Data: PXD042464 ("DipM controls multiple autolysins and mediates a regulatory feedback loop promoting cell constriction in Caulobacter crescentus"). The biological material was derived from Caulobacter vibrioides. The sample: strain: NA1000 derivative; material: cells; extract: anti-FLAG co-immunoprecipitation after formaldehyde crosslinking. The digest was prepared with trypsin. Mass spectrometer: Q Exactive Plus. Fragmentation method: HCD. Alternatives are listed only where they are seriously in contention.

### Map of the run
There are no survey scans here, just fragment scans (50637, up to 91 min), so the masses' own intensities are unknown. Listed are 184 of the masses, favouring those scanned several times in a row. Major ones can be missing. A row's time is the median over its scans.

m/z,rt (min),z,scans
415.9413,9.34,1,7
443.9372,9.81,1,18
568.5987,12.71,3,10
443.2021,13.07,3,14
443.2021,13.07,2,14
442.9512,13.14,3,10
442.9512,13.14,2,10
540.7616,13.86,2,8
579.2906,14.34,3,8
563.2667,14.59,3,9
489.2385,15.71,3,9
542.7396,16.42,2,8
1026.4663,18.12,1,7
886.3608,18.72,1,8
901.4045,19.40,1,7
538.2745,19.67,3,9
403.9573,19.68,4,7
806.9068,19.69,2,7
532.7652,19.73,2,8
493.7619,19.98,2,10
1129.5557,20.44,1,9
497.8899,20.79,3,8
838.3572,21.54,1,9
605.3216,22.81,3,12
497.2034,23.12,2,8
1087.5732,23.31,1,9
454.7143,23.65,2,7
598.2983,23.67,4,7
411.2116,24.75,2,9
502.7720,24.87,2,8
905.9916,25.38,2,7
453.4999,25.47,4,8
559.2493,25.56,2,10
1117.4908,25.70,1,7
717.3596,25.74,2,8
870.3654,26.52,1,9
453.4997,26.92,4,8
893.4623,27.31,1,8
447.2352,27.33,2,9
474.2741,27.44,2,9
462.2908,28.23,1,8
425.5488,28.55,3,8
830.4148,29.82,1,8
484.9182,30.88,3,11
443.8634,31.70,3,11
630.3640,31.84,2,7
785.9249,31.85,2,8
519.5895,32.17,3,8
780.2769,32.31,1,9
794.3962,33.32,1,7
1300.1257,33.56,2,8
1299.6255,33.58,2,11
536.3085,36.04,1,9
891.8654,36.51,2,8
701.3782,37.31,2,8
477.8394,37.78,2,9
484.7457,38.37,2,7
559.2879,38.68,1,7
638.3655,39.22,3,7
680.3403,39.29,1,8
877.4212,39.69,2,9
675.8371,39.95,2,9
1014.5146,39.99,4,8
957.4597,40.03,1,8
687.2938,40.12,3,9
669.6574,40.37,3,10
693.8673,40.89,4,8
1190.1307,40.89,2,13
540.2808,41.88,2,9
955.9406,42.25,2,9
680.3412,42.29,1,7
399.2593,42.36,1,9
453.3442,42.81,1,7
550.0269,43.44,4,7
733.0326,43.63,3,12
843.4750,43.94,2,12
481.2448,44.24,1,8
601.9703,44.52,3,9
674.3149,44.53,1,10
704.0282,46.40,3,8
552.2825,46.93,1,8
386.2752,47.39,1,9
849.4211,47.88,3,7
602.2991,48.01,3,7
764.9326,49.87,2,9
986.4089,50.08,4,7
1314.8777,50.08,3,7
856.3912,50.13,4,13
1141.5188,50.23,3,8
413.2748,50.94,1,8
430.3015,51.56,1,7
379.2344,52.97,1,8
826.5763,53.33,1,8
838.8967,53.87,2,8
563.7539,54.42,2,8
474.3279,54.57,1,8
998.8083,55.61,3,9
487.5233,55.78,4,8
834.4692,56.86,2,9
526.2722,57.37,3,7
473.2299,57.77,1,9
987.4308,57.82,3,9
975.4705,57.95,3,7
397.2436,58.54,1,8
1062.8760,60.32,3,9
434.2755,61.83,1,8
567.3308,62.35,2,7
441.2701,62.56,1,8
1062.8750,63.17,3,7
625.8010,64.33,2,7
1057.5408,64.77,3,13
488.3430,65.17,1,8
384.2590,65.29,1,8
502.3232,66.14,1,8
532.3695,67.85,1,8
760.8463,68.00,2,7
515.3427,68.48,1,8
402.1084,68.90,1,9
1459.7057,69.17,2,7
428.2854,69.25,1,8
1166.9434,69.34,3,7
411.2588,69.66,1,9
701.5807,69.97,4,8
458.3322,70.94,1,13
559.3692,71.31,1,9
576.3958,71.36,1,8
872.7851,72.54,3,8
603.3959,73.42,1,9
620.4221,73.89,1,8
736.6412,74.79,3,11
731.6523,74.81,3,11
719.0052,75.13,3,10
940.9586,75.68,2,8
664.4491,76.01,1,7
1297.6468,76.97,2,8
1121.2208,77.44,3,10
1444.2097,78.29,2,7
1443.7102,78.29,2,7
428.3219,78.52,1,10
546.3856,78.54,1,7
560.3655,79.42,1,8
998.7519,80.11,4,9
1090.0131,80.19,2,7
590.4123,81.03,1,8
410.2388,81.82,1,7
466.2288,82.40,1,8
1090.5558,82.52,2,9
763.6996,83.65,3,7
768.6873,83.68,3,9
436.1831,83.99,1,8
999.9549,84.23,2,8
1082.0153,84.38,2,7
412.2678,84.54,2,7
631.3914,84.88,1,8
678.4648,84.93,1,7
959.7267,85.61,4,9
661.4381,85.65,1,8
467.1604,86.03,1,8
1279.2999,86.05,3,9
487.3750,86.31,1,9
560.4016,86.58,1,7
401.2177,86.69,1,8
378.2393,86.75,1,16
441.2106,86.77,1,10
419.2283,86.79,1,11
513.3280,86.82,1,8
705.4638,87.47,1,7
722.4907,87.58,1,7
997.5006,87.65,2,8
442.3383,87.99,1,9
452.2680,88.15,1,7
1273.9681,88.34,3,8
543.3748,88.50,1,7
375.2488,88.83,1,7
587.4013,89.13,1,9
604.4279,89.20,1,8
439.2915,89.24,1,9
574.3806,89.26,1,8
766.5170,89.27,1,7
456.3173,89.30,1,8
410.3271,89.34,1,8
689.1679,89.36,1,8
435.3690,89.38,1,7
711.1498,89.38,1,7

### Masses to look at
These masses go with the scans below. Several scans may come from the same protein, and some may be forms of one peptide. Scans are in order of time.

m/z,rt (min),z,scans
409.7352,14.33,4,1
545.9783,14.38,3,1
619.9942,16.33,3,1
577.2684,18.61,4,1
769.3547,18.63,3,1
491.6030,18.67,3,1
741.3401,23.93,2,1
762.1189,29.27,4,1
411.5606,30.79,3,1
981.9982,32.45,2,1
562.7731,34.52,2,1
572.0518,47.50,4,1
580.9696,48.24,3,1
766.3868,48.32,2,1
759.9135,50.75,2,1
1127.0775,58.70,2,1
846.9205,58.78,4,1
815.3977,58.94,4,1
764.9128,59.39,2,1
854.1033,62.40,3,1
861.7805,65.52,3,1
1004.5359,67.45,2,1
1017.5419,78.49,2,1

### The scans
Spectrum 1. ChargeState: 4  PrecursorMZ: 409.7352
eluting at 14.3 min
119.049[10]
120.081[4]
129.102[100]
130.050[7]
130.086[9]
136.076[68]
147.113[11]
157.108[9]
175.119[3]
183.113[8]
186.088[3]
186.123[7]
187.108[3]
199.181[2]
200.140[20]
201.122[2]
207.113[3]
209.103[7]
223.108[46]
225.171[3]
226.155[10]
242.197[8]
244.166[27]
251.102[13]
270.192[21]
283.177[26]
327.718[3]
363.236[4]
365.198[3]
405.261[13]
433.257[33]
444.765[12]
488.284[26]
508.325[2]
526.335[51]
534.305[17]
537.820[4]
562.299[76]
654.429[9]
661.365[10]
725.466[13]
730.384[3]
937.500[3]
ID: RLYEVSYAKPGKPK (almost certain)
Peaks accounted for: 147.113: y1; 244.166: y2; 526.335: y5; 654.429: y6; 327.718: y6^2; 725.466: y7; 363.236: y7^2; 444.765: y8^2; 488.284: y9^2; 537.820: y10^2; 270.192: b2; 433.257: b3; 562.299: b4; 661.365: b5; 129.102: y1-18; 130.086: y1-17; 226.155: y2-18; 730.384: b6-18; 242.197: a2; 405.261: a3; 534.305: a4; 186.123: int GK; 187.108: int VS; 200.140: int AK; 223.108: int SY-28; 251.102: int SY; 283.177: int KPG; 136.076: Y immonium

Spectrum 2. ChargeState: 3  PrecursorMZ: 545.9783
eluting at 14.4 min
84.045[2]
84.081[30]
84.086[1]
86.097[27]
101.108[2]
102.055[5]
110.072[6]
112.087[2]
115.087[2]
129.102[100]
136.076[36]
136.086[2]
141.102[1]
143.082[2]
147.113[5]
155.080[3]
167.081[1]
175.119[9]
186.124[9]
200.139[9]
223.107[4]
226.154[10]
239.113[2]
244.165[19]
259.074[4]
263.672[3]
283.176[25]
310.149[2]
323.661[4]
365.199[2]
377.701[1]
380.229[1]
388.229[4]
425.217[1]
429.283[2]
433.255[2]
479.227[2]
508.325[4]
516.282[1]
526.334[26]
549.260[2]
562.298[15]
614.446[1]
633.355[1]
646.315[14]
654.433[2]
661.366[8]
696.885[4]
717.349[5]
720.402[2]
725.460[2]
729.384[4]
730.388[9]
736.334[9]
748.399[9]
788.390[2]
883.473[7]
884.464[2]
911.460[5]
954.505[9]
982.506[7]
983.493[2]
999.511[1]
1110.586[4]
The same neutral mass as scan 1, in a different charge state and at about the same time. The peaks in common include that scan's b3, b4, b5, y1, y2, y5, y6 and y7.
ID: RLYEVSYAKPGKPK (almost certain)
Peaks accounted for: 147.113: y1; 244.165: y2; 429.283: y4; 526.334: y5; 263.672: y5^2; 654.433: y6; 725.460: y7; 433.255: b3; 562.298: b4; 661.366: b5; 748.399: b6; 911.460: b7; 982.506: b8; 1110.586: b9; 696.885: b12^2; 129.102: y1-18; 226.154: y2-18; 730.388: b6-18; 720.402: a6; 883.473: a7; 954.505: a8; 283.176: int KPG; 380.229: int PGKP; 84.045: E-18 immonium; 84.081: K-17 immonium; 86.097: L/I immonium; 101.108: K immonium; 102.055: E immonium; 112.087: R-17 immonium; 136.076: Y immonium
Apparently also in the isolation window: THAPASGNLAAPSSAER, 3+, precursor 546.27. Ions: 175.119: y1; 239.113: b2; 310.149: b3; 549.260: y5; 646.315: y6; 717.349: y7; 736.334: b8; 788.390: y8

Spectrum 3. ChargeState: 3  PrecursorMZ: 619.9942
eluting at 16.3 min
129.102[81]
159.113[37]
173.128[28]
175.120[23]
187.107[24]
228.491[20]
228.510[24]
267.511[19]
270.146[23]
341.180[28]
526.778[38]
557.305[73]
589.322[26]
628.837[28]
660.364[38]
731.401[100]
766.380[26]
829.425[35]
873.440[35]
ID: LSSDKAGPDKQAAEALTR (highly likely)
Peaks accounted for: 175.120: y1; 589.322: y5; 660.364: y6; 731.401: y7; 628.837: y12^2; 829.425: y16^2; 270.146: b3-18; 173.128: a2; 341.180: int PDK

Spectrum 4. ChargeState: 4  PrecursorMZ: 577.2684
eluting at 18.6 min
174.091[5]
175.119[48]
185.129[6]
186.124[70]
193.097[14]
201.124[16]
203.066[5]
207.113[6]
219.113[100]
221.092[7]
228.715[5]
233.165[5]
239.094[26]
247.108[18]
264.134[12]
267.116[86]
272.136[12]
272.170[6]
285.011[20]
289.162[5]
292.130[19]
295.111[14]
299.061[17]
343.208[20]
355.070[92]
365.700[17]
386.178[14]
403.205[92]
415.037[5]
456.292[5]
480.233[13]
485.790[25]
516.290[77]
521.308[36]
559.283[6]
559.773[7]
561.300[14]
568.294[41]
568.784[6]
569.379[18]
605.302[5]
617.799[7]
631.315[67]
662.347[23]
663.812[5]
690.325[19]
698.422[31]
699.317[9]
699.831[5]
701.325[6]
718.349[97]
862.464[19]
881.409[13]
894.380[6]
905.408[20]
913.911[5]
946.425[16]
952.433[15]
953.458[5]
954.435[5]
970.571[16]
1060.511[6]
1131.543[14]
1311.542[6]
ID: YMGKPDENKAGYAYSDINNR (almost certain)
Peaks accounted for: 175.119: y1; 289.162: y2; 403.205: y3; 516.290: y4; 631.315: y5; 718.349: y6; 881.409: y7; 913.911: y16^2; 295.111: b2; 480.233: b4; 272.136: y2-17; 386.178: y3-17; 701.325: y6-17; 905.408: y16-17^2; 267.116: a2; 186.124: int GK; 193.097: int GY-28; 203.066: int SD; 221.092: int GY; 292.130: int AGY

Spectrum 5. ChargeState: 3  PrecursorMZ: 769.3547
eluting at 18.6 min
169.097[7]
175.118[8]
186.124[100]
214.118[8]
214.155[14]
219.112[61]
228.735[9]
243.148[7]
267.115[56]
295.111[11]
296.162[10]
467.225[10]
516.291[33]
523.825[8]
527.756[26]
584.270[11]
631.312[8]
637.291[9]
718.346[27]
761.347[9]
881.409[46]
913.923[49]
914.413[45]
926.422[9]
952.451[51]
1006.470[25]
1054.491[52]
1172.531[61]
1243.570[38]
The same neutral mass as scan 4, at another charge and at about the same time. Recurring here: scan 4's b2, y1, y4, y5, y6, y7 and y16^2.
ID: YMGKPDENKAGYAYSDINNR (almost certain)
Peaks accounted for: 175.118: y1; 516.291: y4; 631.312: y5; 718.346: y6; 881.409: y7; 952.451: y8; 1172.531: y10; 1243.570: y11; 913.923: y16^2; 1006.470: y18^2; 295.111: b2; 267.115: a2; 186.124: int GK; 584.270: int PDENK

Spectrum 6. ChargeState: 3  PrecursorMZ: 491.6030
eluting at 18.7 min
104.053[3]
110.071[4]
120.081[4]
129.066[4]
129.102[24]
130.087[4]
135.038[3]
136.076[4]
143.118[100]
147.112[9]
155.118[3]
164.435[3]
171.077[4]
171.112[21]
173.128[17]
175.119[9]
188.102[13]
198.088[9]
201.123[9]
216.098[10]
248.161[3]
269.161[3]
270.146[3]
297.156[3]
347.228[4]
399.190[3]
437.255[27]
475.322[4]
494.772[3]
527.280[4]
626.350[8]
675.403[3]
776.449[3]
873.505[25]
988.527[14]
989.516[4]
ID: GINTVDPTAEKVTK (almost certain)
Peaks accounted for: 147.112: y1; 248.161: y2; 347.228: y3; 475.322: y4; 675.403: y6; 776.449: y7; 873.505: y8; 437.255: y8^2; 988.527: y9; 494.772: y9^2; 171.112: b2; 129.102: y1-18; 130.087: y1-17; 143.118: a2; 173.128: int TV-28; 188.102: int NT-28; 198.088: int NT-18; 201.123: int TV; 216.098: int NT; 270.146: int PTA; 527.280: int PTAEK; 626.350: int PTAEKV

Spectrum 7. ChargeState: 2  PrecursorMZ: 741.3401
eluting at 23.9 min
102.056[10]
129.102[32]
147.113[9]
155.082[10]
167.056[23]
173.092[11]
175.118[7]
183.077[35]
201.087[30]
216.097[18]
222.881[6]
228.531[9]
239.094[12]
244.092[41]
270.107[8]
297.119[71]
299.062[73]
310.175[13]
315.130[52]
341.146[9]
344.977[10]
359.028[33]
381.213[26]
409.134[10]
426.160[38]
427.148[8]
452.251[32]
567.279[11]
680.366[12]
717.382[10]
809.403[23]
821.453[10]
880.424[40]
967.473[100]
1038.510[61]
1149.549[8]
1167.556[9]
ID: EANEASAELDAAYK (almost certain)
Peaks accounted for: 147.113: y1; 310.175: y2; 381.213: y3; 452.251: y4; 567.279: y5; 680.366: y6; 809.403: y7; 967.473: y9; 1038.510: y10; 1167.556: y11; 201.087: b2; 315.130: b3; 129.102: y1-18; 1149.549: y11-18; 183.077: b2-18; 297.119: b3-18; 426.160: b4-18; 427.148: b4-17; 102.056: a1; 173.092: a2; 216.097: int NE-28; 244.092: int NE

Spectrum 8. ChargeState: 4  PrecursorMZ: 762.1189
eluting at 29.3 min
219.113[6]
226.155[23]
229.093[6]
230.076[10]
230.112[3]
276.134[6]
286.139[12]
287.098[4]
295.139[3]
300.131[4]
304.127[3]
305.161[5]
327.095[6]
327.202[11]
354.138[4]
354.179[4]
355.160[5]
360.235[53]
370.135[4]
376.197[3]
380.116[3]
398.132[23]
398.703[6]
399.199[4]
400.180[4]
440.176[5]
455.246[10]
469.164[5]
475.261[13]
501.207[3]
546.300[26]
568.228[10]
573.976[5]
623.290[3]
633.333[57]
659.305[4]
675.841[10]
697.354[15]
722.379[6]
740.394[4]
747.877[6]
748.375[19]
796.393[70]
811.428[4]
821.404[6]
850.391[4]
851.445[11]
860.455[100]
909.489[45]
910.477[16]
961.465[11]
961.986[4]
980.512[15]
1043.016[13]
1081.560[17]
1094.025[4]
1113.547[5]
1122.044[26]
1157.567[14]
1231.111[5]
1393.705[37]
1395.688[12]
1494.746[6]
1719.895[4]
ID: VADNGGAFAGTYSDPKTPSQTALYSADGKR (almost certain)
Peaks accounted for: 360.235: y3; 475.261: y4; 546.300: y5; 633.333: y6; 796.393: y7; 398.703: y7^2; 909.489: y8; 455.246: y8^2; 980.512: y9; 1081.560: y10; 1393.705: y13; 697.354: y13^2; 1494.746: y14; 747.877: y14^2; 1719.895: y16; 860.455: y16^2; 573.976: y16^3; 1043.016: y19^2; 1122.044: y21^2; 748.375: y21^3; 1157.567: y22^2; 1231.111: y23^2; 286.139: b3; 400.180: b4; 851.445: y16-18^2; 1113.547: y21-17^2; 440.176: b5-17; 568.228: b7-17; 219.113: int AF; 226.155: int PK; 229.093: int NGG; 230.076: int DN; 230.112: int QT; 276.134: int GAF; 287.098: int DNG; 300.131: int NGGA; 327.202: int PKT

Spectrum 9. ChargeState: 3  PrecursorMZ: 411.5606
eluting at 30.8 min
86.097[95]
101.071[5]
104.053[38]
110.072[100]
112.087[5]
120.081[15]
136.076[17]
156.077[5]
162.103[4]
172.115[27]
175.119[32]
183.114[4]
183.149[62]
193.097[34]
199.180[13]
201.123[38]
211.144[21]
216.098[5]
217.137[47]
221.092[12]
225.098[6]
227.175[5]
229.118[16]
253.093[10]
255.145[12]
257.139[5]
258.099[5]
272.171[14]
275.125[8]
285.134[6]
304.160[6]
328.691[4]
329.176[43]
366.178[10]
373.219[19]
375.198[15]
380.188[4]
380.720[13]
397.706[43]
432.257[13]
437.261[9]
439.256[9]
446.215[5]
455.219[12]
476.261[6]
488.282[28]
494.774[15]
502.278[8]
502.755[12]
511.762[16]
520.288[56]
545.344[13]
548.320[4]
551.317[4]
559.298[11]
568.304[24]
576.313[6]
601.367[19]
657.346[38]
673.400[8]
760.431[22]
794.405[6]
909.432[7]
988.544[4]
ID: MIDLSQIKER (almost certain)
Peaks accounted for: 175.119: y1; 304.160: y2; 432.257: y3; 545.344: y4; 673.400: y5; 760.431: y6; 380.720: y6^2; 437.261: y7^2; 988.544: y8; 494.774: y8^2; 551.317: y9^2; 328.691: y5-17^2; 217.137: a2; 86.097: L/I immonium; 101.071: Q immonium; 104.053: M immonium; 112.087: R-17 immonium

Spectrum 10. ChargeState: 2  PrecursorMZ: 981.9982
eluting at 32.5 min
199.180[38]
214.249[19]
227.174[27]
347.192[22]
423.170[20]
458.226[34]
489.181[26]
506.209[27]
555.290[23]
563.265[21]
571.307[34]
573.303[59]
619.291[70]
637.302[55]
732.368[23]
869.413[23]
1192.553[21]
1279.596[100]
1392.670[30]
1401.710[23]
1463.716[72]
ID: LIDSAALSSGDKELSEAEK (highly likely)
Peaks accounted for: 347.192: y3; 563.265: y5; 1192.553: y11; 1279.596: y12; 1392.670: y13; 1463.716: y14; 732.368: y14^2; 227.174: b2; 571.307: b6; 458.226: y4-18; 199.180: a2

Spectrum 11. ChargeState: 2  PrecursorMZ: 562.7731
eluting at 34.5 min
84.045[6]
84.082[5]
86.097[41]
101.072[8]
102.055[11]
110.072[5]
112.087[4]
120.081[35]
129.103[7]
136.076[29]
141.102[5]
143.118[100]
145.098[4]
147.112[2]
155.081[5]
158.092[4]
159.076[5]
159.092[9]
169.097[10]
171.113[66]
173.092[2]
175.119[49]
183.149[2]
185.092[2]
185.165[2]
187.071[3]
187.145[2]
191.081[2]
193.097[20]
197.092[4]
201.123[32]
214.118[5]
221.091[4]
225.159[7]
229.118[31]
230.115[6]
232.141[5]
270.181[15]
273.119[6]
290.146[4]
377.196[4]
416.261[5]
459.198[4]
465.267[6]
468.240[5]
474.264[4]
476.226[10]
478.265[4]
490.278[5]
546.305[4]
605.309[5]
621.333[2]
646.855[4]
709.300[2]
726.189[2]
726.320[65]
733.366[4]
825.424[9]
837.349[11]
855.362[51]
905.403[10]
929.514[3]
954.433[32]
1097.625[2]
ID: GIVEYSWDR (almost certain)
Peaks accounted for: 175.119: y1; 290.146: y2; 476.226: y3; 726.320: y5; 855.362: y6; 954.433: y7; 171.113: b2; 270.181: b3; 158.092: y1-17; 273.119: y2-17; 459.198: y3-17; 709.300: y5-17; 837.349: y6-18; 143.118: a2; 201.123: int VE-28; 229.118: int VE; 84.045: E-18 immonium; 86.097: L/I immonium; 102.055: E immonium; 112.087: R-17 immonium; 136.076: Y immonium; 159.092: W immonium

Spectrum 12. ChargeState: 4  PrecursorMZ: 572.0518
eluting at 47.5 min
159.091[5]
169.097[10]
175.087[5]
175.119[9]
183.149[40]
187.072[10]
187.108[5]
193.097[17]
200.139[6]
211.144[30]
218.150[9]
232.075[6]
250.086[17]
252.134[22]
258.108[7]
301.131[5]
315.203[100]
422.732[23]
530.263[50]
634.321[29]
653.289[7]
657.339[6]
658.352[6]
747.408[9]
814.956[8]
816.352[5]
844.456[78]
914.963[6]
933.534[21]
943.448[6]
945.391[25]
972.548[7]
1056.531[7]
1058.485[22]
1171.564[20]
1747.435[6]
ID: AADGETLHYEILKPIGFDPAK (highly likely)
Peaks accounted for: 218.150: y2; 315.203: y3; 634.321: y6; 747.408: y7; 844.456: y8; 422.732: y8^2; 972.548: y9; 258.108: b3; 200.139: y2-18; 169.097: int PA; 183.149: int PI-28; 187.072: int AD; 211.144: int PI; 301.131: int HY; 530.263: int PIGFD

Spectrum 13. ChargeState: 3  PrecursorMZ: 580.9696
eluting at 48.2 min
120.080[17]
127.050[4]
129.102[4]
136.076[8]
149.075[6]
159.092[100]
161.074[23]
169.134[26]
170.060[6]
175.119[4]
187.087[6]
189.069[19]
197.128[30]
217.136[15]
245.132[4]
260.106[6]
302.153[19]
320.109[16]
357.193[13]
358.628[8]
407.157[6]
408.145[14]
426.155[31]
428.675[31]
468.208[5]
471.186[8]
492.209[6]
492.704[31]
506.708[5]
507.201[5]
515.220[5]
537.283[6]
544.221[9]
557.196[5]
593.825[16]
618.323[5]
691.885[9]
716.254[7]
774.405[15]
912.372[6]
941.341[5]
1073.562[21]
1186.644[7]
ID: GDWPVIGLEGVDEARK (highly likely)
Peaks accounted for: 618.323: y5; 774.405: y7; 1073.562: y10; 537.283: y10^2; 1186.644: y11; 593.825: y11^2; 691.885: y13^2; 129.102: y1-18; 159.092: W immonium

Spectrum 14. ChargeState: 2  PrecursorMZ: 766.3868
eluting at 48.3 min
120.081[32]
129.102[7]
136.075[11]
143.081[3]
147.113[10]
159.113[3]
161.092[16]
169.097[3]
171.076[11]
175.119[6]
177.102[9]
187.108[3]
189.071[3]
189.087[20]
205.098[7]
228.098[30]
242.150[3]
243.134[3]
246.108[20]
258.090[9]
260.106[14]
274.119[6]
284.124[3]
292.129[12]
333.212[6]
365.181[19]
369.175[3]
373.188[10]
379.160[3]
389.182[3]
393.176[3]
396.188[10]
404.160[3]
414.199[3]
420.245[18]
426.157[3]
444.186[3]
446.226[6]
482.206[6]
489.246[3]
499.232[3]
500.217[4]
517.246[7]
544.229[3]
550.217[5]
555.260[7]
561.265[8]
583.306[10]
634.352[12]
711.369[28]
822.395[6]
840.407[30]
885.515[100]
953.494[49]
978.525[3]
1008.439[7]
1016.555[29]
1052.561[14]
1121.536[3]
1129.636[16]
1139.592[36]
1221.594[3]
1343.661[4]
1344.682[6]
ID: TSGFSVLEGAYSSVK (almost certain)
Peaks accounted for: 147.113: y1; 333.212: y3; 420.245: y4; 583.306: y5; 711.369: y7; 840.407: y8; 953.494: y9; 1052.561: y10; 1139.592: y11; 189.087: b2; 246.108: b3; 393.176: b4; 129.102: y1-18; 822.395: y8-18; 171.076: b2-18; 228.098: b3-18; 561.265: b6-18; 161.092: a2; 365.181: a4; 159.113: int SV-28; 169.097: int SV-18; 177.102: int GF-28; 187.108: int SV; 205.098: int GF; 243.134: int LE; 274.119: int SGF-18; 292.129: int SGF; 379.160: int SGFS; 120.081: F immonium; 136.075: Y immonium

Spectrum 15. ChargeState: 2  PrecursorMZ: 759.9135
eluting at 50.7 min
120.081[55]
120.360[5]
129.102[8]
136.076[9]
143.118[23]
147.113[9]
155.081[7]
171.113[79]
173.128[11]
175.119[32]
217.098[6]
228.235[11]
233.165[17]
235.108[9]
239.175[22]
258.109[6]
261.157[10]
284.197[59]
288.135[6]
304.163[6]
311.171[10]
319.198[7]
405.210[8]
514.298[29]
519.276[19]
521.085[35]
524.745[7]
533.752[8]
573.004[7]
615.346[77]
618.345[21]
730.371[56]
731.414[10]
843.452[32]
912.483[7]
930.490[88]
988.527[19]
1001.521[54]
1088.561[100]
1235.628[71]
ID: VAIFSASIDTPIER (almost certain)
Peaks accounted for: 175.119: y1; 304.163: y2; 514.298: y4; 615.346: y5; 730.371: y6; 843.452: y7; 930.490: y8; 1001.521: y9; 1088.561: y10; 1235.628: y11; 171.113: b2; 284.197: b3; 912.483: y8-18; 143.118: a2; 217.098: int FS-18; 233.165: int IF-28; 235.108: int FS; 261.157: int IF; 120.081: F immonium

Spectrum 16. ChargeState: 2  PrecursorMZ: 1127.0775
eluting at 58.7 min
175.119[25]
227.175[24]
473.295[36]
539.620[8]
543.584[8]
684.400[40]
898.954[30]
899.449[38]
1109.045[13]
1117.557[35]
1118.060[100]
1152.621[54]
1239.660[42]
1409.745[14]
ID: ILVADDGC[Carbamidomethyl]GLSPEELPVAIER (highly likely)
Peaks accounted for: 175.119: y1; 684.400: y6; 1152.621: y10; 1239.660: y11; 1409.745: y13; 227.175: b2; 1118.060: parent-18^2

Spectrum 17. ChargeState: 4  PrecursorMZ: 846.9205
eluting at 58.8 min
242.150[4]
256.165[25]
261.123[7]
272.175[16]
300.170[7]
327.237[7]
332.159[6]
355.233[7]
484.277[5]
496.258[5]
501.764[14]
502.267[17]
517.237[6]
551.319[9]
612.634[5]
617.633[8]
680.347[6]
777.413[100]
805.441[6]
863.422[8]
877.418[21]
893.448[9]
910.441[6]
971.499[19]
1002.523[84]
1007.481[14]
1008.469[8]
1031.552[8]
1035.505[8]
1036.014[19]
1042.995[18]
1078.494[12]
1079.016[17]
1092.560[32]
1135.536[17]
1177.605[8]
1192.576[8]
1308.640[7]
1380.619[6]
ID: WIEENKLAEGHPYWPYAANLPQPEFGSLK (highly likely)
Peaks accounted for: 551.319: y5; 777.413: y7; 1002.523: y9; 501.764: y9^2; 300.170: b2; 877.418: b14^2; 617.633: b15^3; 1007.481: b16^2; 1042.995: b17^2; 1135.536: b19^2; 1192.576: y21-17^2; 272.175: a2; 261.123: int PY; 332.159: int PYA; 517.237: int PYAAN; 502.267: y9^2+i

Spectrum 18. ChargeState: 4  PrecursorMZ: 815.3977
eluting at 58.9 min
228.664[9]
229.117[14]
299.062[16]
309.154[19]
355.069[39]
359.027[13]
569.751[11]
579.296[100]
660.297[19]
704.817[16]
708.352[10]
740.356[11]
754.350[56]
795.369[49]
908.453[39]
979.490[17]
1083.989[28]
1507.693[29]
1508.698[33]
ID: SKLAYHC[Carbamidomethyl]DYVGGGVPAGTAFDLALSEPGFMK (highly likely)
Peaks accounted for: 579.296: y5; 795.369: y7; 908.453: y8; 979.490: y9; 569.751: b9^2; 704.817: b13^2; 1507.693: b14; 754.350: b14^2; 1083.989: b21^2; 229.117: int DL; 1508.698: b14+i

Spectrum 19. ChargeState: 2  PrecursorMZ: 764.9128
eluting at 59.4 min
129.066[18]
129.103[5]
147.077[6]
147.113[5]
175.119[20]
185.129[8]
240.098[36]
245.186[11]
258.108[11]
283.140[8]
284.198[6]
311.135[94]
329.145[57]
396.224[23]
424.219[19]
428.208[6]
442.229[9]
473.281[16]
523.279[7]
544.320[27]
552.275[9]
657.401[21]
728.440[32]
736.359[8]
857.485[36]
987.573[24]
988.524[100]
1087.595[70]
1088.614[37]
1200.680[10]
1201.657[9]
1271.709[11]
ID: EQALVMEAIAGGLAR (almost certain)
Peaks accounted for: 175.119: y1; 473.281: y5; 544.320: y6; 657.401: y7; 728.440: y8; 857.485: y9; 988.524: y10; 1087.595: y11; 1200.680: y12; 1271.709: y13; 258.108: b2; 329.145: b3; 442.229: b4; 240.098: b2-18; 311.135: b3-18; 424.219: b4-18; 129.066: int AG; 185.129: int AL; 284.198: int ALV

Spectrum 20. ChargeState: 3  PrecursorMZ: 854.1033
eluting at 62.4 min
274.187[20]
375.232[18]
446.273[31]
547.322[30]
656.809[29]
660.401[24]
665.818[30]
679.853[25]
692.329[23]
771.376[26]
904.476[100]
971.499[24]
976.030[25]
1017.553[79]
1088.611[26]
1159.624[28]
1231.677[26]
ID: RSEQQAASLEETAAALDEITATVR (almost certain)
Peaks accounted for: 274.187: y2; 375.232: y3; 446.273: y4; 547.322: y5; 660.401: y6; 904.476: y8; 1017.553: y9; 1088.611: y10; 1159.624: y11; 771.376: b7; 971.499: b9; 665.818: b12^2; 656.809: b12-18^2; 692.329: b13-18^2

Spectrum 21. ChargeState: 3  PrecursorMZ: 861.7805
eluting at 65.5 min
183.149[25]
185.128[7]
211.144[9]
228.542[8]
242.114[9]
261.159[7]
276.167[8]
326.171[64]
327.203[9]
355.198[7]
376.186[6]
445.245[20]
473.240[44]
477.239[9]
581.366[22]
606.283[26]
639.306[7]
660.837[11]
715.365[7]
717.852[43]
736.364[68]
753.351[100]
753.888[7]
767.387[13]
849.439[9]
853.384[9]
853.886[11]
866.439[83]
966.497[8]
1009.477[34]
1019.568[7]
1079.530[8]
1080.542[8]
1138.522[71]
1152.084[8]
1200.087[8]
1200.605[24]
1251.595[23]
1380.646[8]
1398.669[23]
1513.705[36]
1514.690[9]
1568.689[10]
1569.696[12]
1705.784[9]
ID: LAPGSLLLLHGMADDNVIFENSTR (highly likely)
Peaks accounted for: 276.167: y2; 477.239: y4; 606.283: y5; 753.351: y6; 866.439: y7; 1079.530: y9; 1380.646: y12; 1568.689: y14; 1705.784: y15; 853.384: y15^2; 1200.087: y22^2; 185.128: b2; 242.114: int PGS; 327.203: int NVI; 355.198: int PGSL; 581.366: int PGSLLL; 853.886: y15^2+i; 1080.542: y9+i; 1569.696: y14+i

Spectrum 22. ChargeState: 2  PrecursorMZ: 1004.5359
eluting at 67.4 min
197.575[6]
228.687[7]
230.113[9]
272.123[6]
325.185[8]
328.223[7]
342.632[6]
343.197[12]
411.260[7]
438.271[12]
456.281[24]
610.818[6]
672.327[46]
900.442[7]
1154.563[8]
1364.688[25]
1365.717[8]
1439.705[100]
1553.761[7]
ID: QTLLLPEVVDLDPAEAER (highly likely)
Peaks accounted for: 672.327: y6; 900.442: y8; 1439.705: y13; 230.113: b2; 343.197: b3; 456.281: b4; 325.185: b3-18; 438.271: b4-18; 272.123: int AEA; 328.223: int TLL

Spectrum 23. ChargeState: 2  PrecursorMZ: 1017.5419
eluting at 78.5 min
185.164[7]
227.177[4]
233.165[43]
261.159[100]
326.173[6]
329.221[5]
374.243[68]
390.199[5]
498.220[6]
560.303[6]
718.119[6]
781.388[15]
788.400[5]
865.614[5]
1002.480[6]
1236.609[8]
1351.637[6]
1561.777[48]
ID: FILVPLDGDLYLDAVADGK (highly likely)
Peaks accounted for: 390.199: y4; 560.303: y6; 1236.609: y12; 1351.637: y13; 1561.777: y15; 781.388: y15^2; 261.159: b2; 374.243: b3; 233.165: a2; 227.177: int IL; 326.173: int PLD; 498.220: int PLDGD

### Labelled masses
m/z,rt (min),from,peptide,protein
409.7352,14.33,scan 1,RLYEVSYAKPGKPK,Xaa-pro dipeptidyl-peptidase (A0A0H3CBJ5)
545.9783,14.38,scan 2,RLYEVSYAKPGKPK,Xaa-pro dipeptidyl-peptidase (A0A0H3CBJ5)
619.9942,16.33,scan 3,LSSDKAGPDKQAAEALTR,DNA-directed DNA polymerase (A0A0H3CCP5)
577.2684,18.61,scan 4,YMGKPDENKAGYAYSDINNR,Xaa-pro dipeptidyl-peptidase (A0A0H3CBJ5)
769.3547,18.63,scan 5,YMGKPDENKAGYAYSDINNR,Xaa-pro dipeptidyl-peptidase (A0A0H3CBJ5)
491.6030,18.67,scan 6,GINTVDPTAEKVTK,Methyl-accepting chemotaxis protein (A0A0H3C535)
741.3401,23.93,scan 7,EANEASAELDAAYK,Methyl-accepting chemotaxis protein (A0A0H3C535)
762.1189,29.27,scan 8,VADNGGAFAGTYSDPKTPSQTALYSADGKR,Xaa-pro dipeptidyl-peptidase (A0A0H3CBJ5)
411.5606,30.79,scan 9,MIDLSQIKER,DUF2171 domain-containing protein (A0A0H3C7U6)
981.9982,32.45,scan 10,LIDSAALSSGDKELSEAEK,Xaa-pro dipeptidyl-peptidase (A0A0H3CBJ5)
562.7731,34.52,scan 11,GIVEYSWDR,Xaa-pro dipeptidyl-peptidase (A0A0H3CBJ5)
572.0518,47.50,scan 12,AADGETLHYEILKPIGFDPAK,Xaa-pro dipeptidyl-peptidase (A0A0H3CBJ5)
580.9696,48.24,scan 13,GDWPVIGLEGVDEARK,Xaa-pro dipeptidyl-peptidase (A0A0H3CBJ5)
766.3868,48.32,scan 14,TSGFSVLEGAYSSVK,Uncharacterized protein (A0A0H3CDW3)
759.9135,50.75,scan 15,VAIFSASIDTPIER,Xaa-pro dipeptidyl-peptidase (A0A0H3CBJ5)
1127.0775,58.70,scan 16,ILVADDGC[Carbamidomethyl]GLSPEELPVAIER,mutL
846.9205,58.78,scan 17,WIEENKLAEGHPYWPYAANLPQPEFGSLK,Xaa-pro dipeptidyl-peptidase (A0A0H3CBJ5)
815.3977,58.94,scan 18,SKLAYHC[Carbamidomethyl]DYVGGGVPAGTAFDLALSEPGFMK,Uncharacterized protein (A0A0H3CDW3)
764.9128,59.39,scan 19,EQALVMEAIAGGLAR,Methyl-accepting chemotaxis protein (A0A0H3C535)
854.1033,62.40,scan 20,RSEQQAASLEETAAALDEITATVR,Methyl-accepting chemotaxis protein (A0A0H3C535)
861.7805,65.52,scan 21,LAPGSLLLLHGMADDNVIFENSTR,Xaa-pro dipeptidyl-peptidase (A0A0H3CBJ5)
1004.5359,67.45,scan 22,QTLLLPEVVDLDPAEAER,mutL
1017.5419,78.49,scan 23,FILVPLDGDLYLDAVADGK,Xaa-pro dipeptidyl-peptidase (A0A0H3CBJ5)

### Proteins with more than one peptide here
- Scans 1, 2, 4, 5, 8, 10, 11, 12, 13, 15, 17, 21 and 23: 11 peptides of Xaa-pro dipeptidyl-peptidase (CCNA_02237, A0A0H3CBJ5). These scans cover residues 80-98, 110-118, 122-140, 375-418, 431-460, 463-512, 643-662 and 666-689 of its 738 residues.
- Scans 6, 7, 19 and 20: 4 peptides of Methyl-accepting chemotaxis protein (CCNA_00348, A0A0H3C535). These scans cover residues 81-94, 102-115, 293-307 and 370-393 of its 667 residues.
- Scans 14 and 18: 2 peptides of Uncharacterized protein (CCNA_03082, A0A0H3CDW3). These scans cover residues 79-93 and 132-162 of its 250 residues.
- Scans 16 and 22: 2 peptides of DNA mismatch repair protein MutL (mutL, B8H173). These scans cover residues 54-74 and 497-514 of its 637 residues.